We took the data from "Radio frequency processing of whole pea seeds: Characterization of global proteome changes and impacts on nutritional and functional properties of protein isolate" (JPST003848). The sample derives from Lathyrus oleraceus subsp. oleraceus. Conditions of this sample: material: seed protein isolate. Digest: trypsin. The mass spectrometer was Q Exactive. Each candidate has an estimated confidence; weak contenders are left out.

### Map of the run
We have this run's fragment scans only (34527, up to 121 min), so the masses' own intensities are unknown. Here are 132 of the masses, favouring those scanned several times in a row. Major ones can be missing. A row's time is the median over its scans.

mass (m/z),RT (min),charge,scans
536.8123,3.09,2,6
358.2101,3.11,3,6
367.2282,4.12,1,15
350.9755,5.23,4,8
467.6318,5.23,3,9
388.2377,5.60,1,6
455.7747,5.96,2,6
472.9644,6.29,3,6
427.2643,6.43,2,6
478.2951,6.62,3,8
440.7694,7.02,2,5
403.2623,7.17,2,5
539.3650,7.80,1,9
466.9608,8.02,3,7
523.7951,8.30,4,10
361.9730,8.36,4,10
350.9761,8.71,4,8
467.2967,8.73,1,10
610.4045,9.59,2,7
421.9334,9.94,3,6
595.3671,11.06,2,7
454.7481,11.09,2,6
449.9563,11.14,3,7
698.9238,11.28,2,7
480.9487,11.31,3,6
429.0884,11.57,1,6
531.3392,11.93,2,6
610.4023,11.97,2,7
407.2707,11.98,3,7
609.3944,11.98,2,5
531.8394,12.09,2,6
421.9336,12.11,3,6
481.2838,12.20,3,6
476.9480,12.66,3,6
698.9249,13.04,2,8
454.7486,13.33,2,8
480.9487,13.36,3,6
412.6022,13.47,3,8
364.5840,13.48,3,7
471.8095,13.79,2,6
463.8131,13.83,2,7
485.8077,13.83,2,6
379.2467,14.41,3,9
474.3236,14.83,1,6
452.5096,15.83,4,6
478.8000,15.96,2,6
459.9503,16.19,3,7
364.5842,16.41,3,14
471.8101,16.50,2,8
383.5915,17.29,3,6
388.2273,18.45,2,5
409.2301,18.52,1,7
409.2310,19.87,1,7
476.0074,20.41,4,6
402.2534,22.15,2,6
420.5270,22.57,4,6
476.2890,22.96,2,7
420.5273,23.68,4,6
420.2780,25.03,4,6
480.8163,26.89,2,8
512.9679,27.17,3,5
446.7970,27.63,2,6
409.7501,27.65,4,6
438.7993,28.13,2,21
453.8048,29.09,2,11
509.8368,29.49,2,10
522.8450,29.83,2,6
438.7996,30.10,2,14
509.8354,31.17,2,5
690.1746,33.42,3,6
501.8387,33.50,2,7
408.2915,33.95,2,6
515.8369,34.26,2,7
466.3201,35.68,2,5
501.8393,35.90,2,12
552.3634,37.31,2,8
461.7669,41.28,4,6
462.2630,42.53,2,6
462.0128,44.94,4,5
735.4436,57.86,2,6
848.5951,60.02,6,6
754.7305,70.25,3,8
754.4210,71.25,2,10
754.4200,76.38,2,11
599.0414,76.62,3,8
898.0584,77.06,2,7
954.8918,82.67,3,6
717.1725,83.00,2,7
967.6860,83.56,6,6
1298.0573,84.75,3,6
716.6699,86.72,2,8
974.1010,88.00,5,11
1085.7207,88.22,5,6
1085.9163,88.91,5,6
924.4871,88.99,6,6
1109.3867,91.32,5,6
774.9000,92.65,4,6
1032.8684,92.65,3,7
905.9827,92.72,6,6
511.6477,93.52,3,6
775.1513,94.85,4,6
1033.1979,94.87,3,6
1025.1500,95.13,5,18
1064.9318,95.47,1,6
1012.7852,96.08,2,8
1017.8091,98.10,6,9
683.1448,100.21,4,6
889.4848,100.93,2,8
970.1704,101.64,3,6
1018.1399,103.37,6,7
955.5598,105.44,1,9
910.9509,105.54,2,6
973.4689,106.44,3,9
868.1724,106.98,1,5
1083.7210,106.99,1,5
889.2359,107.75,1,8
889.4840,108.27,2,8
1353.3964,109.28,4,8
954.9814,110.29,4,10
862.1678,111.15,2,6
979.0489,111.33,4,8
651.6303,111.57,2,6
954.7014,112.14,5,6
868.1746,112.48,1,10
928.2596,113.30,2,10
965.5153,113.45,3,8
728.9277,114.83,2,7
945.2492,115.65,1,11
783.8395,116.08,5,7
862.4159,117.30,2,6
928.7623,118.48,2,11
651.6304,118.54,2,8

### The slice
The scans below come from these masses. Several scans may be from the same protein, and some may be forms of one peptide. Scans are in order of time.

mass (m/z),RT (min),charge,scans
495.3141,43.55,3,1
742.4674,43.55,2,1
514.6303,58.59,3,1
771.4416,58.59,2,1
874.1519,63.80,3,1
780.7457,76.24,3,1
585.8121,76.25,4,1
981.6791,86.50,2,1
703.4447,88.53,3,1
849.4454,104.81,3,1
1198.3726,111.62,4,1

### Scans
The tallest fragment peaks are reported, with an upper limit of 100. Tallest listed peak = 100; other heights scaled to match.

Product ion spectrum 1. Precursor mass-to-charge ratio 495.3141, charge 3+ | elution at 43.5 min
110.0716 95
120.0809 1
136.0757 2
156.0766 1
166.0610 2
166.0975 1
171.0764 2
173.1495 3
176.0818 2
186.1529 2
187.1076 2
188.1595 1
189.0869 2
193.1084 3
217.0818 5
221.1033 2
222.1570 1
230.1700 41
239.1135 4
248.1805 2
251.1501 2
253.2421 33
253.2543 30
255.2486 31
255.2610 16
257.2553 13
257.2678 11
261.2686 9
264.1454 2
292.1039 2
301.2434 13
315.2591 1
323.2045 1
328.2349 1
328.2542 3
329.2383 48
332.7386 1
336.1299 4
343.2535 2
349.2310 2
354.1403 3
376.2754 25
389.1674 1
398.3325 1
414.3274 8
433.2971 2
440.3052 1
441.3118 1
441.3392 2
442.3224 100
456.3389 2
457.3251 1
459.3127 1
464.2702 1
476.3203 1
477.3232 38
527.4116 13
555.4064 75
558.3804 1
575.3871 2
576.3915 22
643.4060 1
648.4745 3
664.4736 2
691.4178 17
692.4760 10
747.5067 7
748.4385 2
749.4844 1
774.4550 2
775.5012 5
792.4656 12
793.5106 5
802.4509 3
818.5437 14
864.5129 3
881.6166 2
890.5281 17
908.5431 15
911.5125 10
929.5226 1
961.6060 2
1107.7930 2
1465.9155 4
Explained peaks:
110.0716  immonium H
189.0869  internal-TD-CO
217.0818  internal-TD
221.1033  internal-HT-H2O
230.1700  whole tag
239.1135  internal-HT
251.1501  internal-IH
301.2434  a1
329.2383  b1
336.1299  internal-HTD-H2O
354.1403  internal-HTD
376.2754  y1
414.3274  a2
442.3224  b2
459.3127  y2-H2O
477.3232  y2
527.4116  a3
555.4064  b3
558.3804  y3-H2O
576.3915  y3
691.4178  y4
774.4550  y5-H2O
775.5012  b5-H2O
792.4656  y5
793.5106  b5
890.5281  b6-H2O
908.5431  b6
911.5125  y6-H2O
929.5226  y6
Call: [+229.1629]-VLIHTDVTK[+229.1629]
Confidence: 0.99

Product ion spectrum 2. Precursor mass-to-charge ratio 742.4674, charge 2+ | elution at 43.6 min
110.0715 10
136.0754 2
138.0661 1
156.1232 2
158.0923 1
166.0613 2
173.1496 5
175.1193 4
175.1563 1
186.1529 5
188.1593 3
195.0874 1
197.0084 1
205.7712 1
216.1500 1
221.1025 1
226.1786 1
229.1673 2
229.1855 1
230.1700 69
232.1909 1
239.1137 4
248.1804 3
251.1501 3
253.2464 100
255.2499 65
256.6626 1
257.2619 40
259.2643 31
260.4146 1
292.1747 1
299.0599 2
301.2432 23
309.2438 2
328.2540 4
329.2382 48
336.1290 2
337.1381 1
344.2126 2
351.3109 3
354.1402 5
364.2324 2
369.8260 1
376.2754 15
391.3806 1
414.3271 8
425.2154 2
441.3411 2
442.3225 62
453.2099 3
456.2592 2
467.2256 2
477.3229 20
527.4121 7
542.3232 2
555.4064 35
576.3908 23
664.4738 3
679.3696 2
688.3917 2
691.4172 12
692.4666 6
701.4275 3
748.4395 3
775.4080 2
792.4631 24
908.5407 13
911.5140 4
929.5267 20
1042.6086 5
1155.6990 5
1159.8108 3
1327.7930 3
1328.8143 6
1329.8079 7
Same neutral mass as scan 1, in a different charge state and at about the same time. The peaks in common include scan 1's b3, b6, y1, y2, y3, y4, y5 and y6.
Explained peaks:
110.0715  immonium H
221.1025  internal-HT-H2O
230.1700  whole tag
239.1137  internal-HT
251.1501  internal-IH
301.2432  a1
329.2382  b1
336.1290  internal-HTD-H2O
354.1402  internal-HTD
364.2324  internal-LIH
376.2754  y1
414.3271  a2
442.3225  b2
453.2099  internal-HTDV
456.2592  y6-H2O^2
467.2256  internal-IHTD
477.3229  y2
527.4121  a3
555.4064  b3
576.3908  y3
664.4738  a4
691.4172  y4
692.4666  b4
792.4631  y5
908.5407  b6
911.5140  y6-H2O
929.5267  y6
1042.6086  y7
1155.6990  y8
Call: [+229.1629]-VLIHTDVTK[+229.1629]
Confidence: 0.99

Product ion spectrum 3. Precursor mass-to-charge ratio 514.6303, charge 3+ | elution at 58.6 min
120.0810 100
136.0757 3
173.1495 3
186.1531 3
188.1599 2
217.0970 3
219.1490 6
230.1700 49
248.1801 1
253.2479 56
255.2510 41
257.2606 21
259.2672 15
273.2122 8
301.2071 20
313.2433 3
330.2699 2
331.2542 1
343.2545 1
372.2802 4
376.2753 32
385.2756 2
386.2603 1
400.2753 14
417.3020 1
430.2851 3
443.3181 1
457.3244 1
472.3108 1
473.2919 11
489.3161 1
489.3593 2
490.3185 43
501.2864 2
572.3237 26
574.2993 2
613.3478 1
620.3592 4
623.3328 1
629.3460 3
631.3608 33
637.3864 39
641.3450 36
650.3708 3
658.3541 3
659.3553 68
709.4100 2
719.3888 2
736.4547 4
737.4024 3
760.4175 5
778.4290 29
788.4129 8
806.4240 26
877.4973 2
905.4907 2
Explained peaks:
120.0810  immonium F
230.1700  whole tag
273.2122  a1
301.2071  b1
372.2802  a2
376.2753  y1
400.2753  b2
472.3108  y2-H2O
473.2919  y2-NH3
490.3185  y2
572.3237  b4
620.3592  y3-NH3
631.3608  a5
637.3864  y3
641.3450  b5-H2O
659.3553  b5
736.4547  y4
778.4290  a6
788.4129  b6-H2O
806.4240  b6
877.4973  a7
905.4907  b7
Call: [+229.1629]-AVDGSFVFNK[+229.1629]
Confidence: 0.99

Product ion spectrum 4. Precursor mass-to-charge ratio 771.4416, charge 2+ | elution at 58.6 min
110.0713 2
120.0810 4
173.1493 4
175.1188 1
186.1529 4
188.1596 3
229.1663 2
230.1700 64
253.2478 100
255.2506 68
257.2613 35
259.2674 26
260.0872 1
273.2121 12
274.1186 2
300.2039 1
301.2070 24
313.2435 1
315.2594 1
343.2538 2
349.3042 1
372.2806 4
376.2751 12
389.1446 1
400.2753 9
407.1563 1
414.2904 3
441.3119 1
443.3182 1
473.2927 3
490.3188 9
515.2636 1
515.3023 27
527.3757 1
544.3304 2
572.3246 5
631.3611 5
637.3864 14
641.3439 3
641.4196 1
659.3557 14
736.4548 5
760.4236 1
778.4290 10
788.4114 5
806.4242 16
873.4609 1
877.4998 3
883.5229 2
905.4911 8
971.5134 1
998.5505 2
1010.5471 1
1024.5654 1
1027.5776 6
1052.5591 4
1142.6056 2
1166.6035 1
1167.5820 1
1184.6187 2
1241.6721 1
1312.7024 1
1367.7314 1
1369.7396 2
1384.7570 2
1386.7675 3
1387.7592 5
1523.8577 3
The same neutral mass as scan 3, in a different charge state and at about the same time. Shared peaks include that scan's b4, b5, b6, b7, y1, y2, y3 and y4.
Explained peaks:
120.0810  immonium F
230.1700  whole tag
260.0872  internal-DGS
273.2121  a1
301.2070  b1
372.2806  a2
376.2751  y1
400.2753  b2
407.1563  internal-DGSF
473.2927  y2-NH3
490.3188  y2
515.3023  b3
544.3304  a4
572.3246  b4
631.3611  a5
637.3864  y3
641.3439  b5-H2O
659.3557  b5
736.4548  y4
778.4290  a6
788.4114  b6-H2O
806.4242  b6
877.4998  a7
883.5229  y5
905.4911  b7
1010.5471  y7-NH3
1024.5654  a8
1027.5776  y7
1052.5591  b8
1142.6056  y8
1166.6035  b9
1241.6721  y9
Call: [+229.1629]-AVDGSFVFNK[+229.1629]
Confidence: 0.99

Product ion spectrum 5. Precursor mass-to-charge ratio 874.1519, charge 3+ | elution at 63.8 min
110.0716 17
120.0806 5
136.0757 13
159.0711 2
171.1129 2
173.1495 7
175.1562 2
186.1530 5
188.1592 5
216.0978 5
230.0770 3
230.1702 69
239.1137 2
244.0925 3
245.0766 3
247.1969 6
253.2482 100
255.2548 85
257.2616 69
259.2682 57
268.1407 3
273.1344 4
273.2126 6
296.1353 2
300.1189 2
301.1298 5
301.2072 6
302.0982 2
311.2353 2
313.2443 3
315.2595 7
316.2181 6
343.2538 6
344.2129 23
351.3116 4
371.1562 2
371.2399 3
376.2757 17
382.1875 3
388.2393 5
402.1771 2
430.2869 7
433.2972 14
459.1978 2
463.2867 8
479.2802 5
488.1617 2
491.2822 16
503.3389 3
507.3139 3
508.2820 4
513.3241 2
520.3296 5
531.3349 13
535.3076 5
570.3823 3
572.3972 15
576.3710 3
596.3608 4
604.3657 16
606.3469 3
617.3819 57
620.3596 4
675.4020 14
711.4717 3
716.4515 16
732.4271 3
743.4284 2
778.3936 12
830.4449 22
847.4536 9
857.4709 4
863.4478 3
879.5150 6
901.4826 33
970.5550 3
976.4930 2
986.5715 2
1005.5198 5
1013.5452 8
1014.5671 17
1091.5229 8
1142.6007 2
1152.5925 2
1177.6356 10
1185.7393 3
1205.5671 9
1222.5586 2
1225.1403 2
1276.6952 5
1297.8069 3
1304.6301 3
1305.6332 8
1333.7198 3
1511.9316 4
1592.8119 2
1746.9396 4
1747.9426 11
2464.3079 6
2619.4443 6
Explained peaks:
110.0716  immonium H
136.0757  immonium Y
230.1702  whole tag
296.1353  internal-GTH
300.1189  internal-PSD
315.2595  a1
343.2538  b1
371.1562  internal-PSDA
376.2757  y1
402.1771  internal-THY
430.2869  b2
433.2972  y2
459.1978  internal-GTHY
503.3389  a3
513.3241  b3-H2O
520.3296  y3
531.3349  b3
617.3819  y4
716.4515  y5
830.4449  b6
879.5150  y6
901.4826  b7
986.5715  a8
1014.5671  b8
1177.6356  b9
1276.6952  b10
1333.7198  b11
Call: [+229.1629]-ISTPSDAIYVGLGTHYVPSGK[+229.1629]
Confidence: 0.99

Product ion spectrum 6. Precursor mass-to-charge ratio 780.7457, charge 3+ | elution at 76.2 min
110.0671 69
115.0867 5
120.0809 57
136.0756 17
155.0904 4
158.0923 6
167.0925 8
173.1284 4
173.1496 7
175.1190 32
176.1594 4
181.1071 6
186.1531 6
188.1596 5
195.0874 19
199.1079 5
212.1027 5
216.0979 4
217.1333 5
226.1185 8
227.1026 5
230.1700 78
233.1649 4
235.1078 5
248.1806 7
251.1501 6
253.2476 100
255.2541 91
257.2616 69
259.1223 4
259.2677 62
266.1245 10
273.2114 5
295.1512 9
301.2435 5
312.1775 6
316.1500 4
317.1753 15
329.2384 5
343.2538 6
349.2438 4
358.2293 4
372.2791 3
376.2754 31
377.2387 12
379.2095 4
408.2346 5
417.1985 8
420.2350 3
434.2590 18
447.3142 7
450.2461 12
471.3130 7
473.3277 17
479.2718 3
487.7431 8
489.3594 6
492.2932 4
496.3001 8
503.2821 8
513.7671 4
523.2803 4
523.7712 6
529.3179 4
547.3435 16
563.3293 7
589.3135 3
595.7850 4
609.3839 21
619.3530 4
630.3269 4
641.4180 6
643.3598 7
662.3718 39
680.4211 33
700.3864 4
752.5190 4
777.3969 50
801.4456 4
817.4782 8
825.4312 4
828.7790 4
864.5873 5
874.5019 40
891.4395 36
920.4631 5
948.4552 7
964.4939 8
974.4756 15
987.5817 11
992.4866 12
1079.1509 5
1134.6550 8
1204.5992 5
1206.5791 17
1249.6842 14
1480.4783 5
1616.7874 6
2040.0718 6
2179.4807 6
Explained peaks:
120.0809  immonium F
158.0923  y1-NH3
175.1190  y1
230.1700  whole tag
266.1245  internal-GHA
295.1512  y2-NH3
312.1775  y2
316.1500  internal-TVD
349.2438  a1
377.2387  b1
379.2095  internal-IGHA
408.2346  y3-NH3
434.2590  b2
479.2718  y4-NH3
496.3001  y4
547.3435  b3
609.3839  y5
662.3718  b4
680.4211  y6
777.3969  b5
817.4782  y7
874.5019  y8
891.4395  b6
964.4939  a7
974.4756  b7-H2O
987.5817  y9
992.4866  b7
1134.6550  y10
1206.5791  b9
1249.6842  y11
Call: [+229.1629]-FGLDDNTVDFIGHALALHR
Confidence: 0.99

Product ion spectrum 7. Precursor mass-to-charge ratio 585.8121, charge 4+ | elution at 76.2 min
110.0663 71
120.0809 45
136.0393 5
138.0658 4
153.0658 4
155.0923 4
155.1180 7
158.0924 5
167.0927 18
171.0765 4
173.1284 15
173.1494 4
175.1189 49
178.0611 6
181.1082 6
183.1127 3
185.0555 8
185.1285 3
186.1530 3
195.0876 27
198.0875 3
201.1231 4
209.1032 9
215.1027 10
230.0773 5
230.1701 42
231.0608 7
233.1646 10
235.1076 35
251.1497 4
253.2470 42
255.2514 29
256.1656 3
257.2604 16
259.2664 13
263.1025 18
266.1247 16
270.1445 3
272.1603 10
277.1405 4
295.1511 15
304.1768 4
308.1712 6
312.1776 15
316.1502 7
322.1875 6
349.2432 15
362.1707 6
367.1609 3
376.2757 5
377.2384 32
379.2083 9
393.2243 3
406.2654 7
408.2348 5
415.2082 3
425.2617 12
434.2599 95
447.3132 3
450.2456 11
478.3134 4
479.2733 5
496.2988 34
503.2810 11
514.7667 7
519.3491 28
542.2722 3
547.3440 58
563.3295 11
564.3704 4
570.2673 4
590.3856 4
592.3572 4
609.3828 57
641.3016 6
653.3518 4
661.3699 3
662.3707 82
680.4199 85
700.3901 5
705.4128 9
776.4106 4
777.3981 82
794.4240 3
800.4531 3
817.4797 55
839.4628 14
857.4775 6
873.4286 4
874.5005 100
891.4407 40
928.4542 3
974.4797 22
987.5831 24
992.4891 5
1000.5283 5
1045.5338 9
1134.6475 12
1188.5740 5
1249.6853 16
The same neutral mass as scan 6, in a different charge state and at about the same time. Shared peaks include that scan's y4, y5, y6, y7, y8, y9, y10 and y11.
Explained peaks:
120.0809  immonium F
158.0924  y1-NH3
167.0927  internal-GH-CO
173.1284  internal-TV-CO
175.1189  y1
181.1082  internal-HA-CO
183.1127  internal-TV-H2O
185.1285  internal-AL
195.0876  internal-GH
201.1231  internal-TV
209.1032  internal-HA
215.1027  internal-VD
230.0773  internal-DN
230.1701  whole tag
231.0608  internal-DD
235.1076  internal-DF-CO
251.1497  internal-LH
256.1656  internal-ALA
263.1025  internal-DF
266.1247  internal-GHA
295.1511  y2-NH3
308.1712  internal-IGH
312.1776  y2
316.1502  internal-TVD
322.1875  internal-HAL
349.2432  a1
362.1707  internal-VDF
377.2384  b1
379.2083  internal-IGHA
393.2243  internal-HALA
406.2654  a2
408.2348  y3-NH3
425.2617  y3
434.2599  b2
479.2733  y4-NH3
496.2988  y4
519.3491  a3
547.3440  b3
592.3572  y5-NH3
609.3828  y5
662.3707  b4
680.4199  y6
777.3981  b5
800.4531  y7-NH3
817.4797  y7
857.4775  y8-NH3
873.4286  b6-H2O
874.5005  y8
891.4407  b6
974.4797  b7-H2O
987.5831  y9
992.4891  b7
1134.6475  y10
1188.5740  b9-H2O
1249.6853  y11
Call: [+229.1629]-FGLDDNTVDFIGHALALHR
Confidence: 0.99

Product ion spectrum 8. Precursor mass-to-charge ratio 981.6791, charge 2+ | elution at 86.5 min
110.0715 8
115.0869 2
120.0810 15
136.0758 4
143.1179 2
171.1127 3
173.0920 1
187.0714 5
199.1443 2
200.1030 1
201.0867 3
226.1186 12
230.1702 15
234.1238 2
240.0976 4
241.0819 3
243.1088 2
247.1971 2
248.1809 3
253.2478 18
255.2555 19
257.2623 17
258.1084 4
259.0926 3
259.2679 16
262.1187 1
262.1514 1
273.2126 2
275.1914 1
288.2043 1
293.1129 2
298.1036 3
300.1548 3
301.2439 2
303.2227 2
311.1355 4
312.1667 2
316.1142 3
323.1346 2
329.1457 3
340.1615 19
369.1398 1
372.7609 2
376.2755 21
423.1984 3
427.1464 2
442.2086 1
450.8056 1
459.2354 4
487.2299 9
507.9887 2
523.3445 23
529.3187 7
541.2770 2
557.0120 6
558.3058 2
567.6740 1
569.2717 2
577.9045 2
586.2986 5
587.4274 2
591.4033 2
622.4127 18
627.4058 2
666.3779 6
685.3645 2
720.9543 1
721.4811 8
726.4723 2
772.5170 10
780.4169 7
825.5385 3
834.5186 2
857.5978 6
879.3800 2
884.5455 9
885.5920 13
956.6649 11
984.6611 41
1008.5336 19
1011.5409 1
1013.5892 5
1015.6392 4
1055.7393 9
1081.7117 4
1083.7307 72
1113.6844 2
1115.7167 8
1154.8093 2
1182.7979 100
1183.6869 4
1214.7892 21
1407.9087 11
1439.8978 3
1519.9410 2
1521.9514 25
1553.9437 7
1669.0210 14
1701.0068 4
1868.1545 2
Explained peaks: -
Call: no reliable match

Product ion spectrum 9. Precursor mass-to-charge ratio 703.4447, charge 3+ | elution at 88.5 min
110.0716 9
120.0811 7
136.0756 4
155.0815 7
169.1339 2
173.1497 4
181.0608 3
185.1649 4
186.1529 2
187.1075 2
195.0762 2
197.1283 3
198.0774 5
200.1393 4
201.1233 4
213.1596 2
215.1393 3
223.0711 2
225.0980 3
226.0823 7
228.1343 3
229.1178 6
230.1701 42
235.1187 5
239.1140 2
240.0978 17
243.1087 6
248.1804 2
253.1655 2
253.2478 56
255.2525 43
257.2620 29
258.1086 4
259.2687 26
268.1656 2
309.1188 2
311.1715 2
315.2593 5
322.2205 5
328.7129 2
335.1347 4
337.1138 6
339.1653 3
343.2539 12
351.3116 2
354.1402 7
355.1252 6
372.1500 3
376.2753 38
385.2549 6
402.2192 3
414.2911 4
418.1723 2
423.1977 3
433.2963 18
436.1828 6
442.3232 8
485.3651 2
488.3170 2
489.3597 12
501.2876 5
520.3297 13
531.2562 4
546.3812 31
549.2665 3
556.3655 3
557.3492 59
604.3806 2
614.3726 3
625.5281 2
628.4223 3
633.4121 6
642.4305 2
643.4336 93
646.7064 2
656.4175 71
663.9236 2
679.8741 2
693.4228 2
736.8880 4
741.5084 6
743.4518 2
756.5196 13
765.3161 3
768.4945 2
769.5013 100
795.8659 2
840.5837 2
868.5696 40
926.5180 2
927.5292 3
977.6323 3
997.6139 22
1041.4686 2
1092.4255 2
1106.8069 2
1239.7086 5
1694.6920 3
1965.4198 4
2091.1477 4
Explained peaks:
155.0815  internal-PG
185.1649  internal-VL-CO
200.1393  internal-NI-CO
201.1233  internal-VE-CO
213.1596  internal-VL
228.1343  internal-NI
229.1178  internal-VE
230.1701  whole tag
240.0978  internal-EQ-H2O
243.1087  internal-QN
258.1086  internal-EQ
268.1656  internal-IPG
315.2593  a1
322.2205  y4^2
343.2539  b1
354.1402  internal-EQN-H2O
372.1500  internal-EQN
376.2753  y1
442.3232  b2
489.3597  y2
546.3812  y3
557.3492  b3
628.4223  a4
643.4336  y4
656.4175  b4
741.5084  a5
756.5196  y5
769.5013  b5
868.5696  b6
997.6139  b7
1239.7086  b9
Call: [+229.1629]-IVDVLVEQNIIPGIK[+229.1629]
Confidence: 0.99

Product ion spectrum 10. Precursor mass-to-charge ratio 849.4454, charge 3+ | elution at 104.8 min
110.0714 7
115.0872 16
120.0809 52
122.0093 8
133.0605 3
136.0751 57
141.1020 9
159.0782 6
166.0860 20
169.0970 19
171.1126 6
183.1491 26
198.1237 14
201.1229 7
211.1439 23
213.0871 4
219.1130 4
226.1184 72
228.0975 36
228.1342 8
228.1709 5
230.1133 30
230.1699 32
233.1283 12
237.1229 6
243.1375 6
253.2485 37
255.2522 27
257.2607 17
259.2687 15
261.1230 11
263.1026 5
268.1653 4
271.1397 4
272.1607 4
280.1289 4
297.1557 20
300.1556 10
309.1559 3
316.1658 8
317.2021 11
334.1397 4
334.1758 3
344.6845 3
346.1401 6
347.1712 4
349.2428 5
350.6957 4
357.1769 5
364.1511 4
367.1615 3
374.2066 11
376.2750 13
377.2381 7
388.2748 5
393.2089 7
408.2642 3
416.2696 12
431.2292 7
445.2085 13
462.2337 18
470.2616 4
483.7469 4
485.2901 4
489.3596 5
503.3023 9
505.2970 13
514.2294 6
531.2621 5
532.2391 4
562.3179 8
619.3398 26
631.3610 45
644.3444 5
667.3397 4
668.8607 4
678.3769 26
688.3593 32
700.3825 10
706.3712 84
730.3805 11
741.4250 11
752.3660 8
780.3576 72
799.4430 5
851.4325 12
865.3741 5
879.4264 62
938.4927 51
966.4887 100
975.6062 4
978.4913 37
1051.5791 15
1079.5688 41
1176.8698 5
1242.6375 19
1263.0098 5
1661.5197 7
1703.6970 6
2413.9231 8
Explained peaks:
120.0809  immonium F
136.0751  immonium Y
166.0860  y1
219.1130  y2-H2O
228.1342  internal-GLG
230.1699  whole tag
237.1229  y2
297.1557  internal-PQA
300.1556  internal-LGE
334.1758  internal-LYG
347.1712  y3-H2O
349.2428  a1
357.1769  internal-GLGE
374.2066  internal-PYI
377.2381  b1
431.2292  internal-PLYG
445.2085  y4-NH3
462.2337  y4
505.2970  b2
562.3179  b3
619.3398  b4
678.3769  a5
688.3593  b5-H2O
706.3712  b5
938.4927  a7
966.4887  b7
1051.5791  a8
1079.5688  b8
1242.6375  b9
Call: [+229.1629]-FQGGSPYIYPLYGLGELPQAF
Confidence: 0.99

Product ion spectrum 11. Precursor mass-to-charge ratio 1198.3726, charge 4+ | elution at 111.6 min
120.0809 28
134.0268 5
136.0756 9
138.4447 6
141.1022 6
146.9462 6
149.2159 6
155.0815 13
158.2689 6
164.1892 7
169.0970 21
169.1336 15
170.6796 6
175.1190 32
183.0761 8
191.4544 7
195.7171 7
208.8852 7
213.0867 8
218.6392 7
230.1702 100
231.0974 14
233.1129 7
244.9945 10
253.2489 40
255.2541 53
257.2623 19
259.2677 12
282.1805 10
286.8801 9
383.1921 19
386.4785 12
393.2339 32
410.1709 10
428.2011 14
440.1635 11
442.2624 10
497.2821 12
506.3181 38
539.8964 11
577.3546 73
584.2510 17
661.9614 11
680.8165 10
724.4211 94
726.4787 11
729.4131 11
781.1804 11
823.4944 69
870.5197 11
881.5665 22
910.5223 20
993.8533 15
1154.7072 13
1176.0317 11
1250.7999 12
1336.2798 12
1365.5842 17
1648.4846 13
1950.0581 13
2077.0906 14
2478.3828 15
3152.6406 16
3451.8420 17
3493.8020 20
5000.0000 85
Explained peaks:
120.0809  immonium F
136.0756  immonium Y
175.1190  y1
230.1702  whole tag
282.1805  internal-PAI
383.1921  internal-PGID
393.2339  b1
410.1709  internal-FFD
506.3181  b2
577.3546  b3
584.2510  y4
724.4211  b4
823.4944  b5
881.5665  internal-PAIELK[+229.1629]
910.5223  b6
Call: [+229.1629]-YIAFVSTEAETDQPAIELK[+229.1629]PGIDLLGPVEEIFFDMYDR
Confidence: 0.60
Other possibilities: something else [0.40]

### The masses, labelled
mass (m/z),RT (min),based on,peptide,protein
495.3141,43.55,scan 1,[+229.1629]-VLIHTDVTK[+229.1629],Guanosine nucleotide diphosphate dissociation inhibitor (A0A9D4VKR1)
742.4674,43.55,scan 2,[+229.1629]-VLIHTDVTK[+229.1629],Guanosine nucleotide diphosphate dissociation inhibitor (A0A9D4VKR1)
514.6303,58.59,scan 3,[+229.1629]-AVDGSFVFNK[+229.1629],Guanosine nucleotide diphosphate dissociation inhibitor (A0A9D4VKR1)
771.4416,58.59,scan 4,[+229.1629]-AVDGSFVFNK[+229.1629],Guanosine nucleotide diphosphate dissociation inhibitor (A0A9D4VKR1)
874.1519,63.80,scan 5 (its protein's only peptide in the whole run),[+229.1629]-ISTPSDAIYVGLGTHYVPSGK[+229.1629],3-hydroxyisobutyryl-CoA hydrolase (A0A9D4VFK8) (rests on one peptide)
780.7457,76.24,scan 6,[+229.1629]-FGLDDNTVDFIGHALALHR,Guanosine nucleotide diphosphate dissociation inhibitor (A0A9D4VKR1)
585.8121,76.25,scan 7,[+229.1629]-FGLDDNTVDFIGHALALHR,Guanosine nucleotide diphosphate dissociation inhibitor (A0A9D4VKR1)
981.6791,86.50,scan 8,unassigned,-
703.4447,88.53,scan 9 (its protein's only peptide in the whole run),[+229.1629]-IVDVLVEQNIIPGIK[+229.1629],"Fructose-bisphosphate aldolase 2, chloroplastic (Q01517) (rests on one peptide)"
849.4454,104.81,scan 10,[+229.1629]-FQGGSPYIYPLYGLGELPQAF,Guanosine nucleotide diphosphate dissociation inhibitor (A0A9D4VKR1)
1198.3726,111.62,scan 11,[+229.1629]-YIAFVSTEAETDQPAIELK[+229.1629]PGIDLLGPVEEIFFDMYDR (uncertain),"Guanosine nucleotide diphosphate dissociation inhibitor (A0A9D4VKR1), if the peptide is right"

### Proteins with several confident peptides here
- Scans 1, 2, 3, 4, 6, 7 and 10: 4 peptides of Guanosine nucleotide diphosphate dissociation inhibitor (KIW84_071644, A0A9D4VKR1). These scans cover residues 89-97, 103-112, 174-192 and 218-238 of its 444 residues. Scan 11 may belong here too.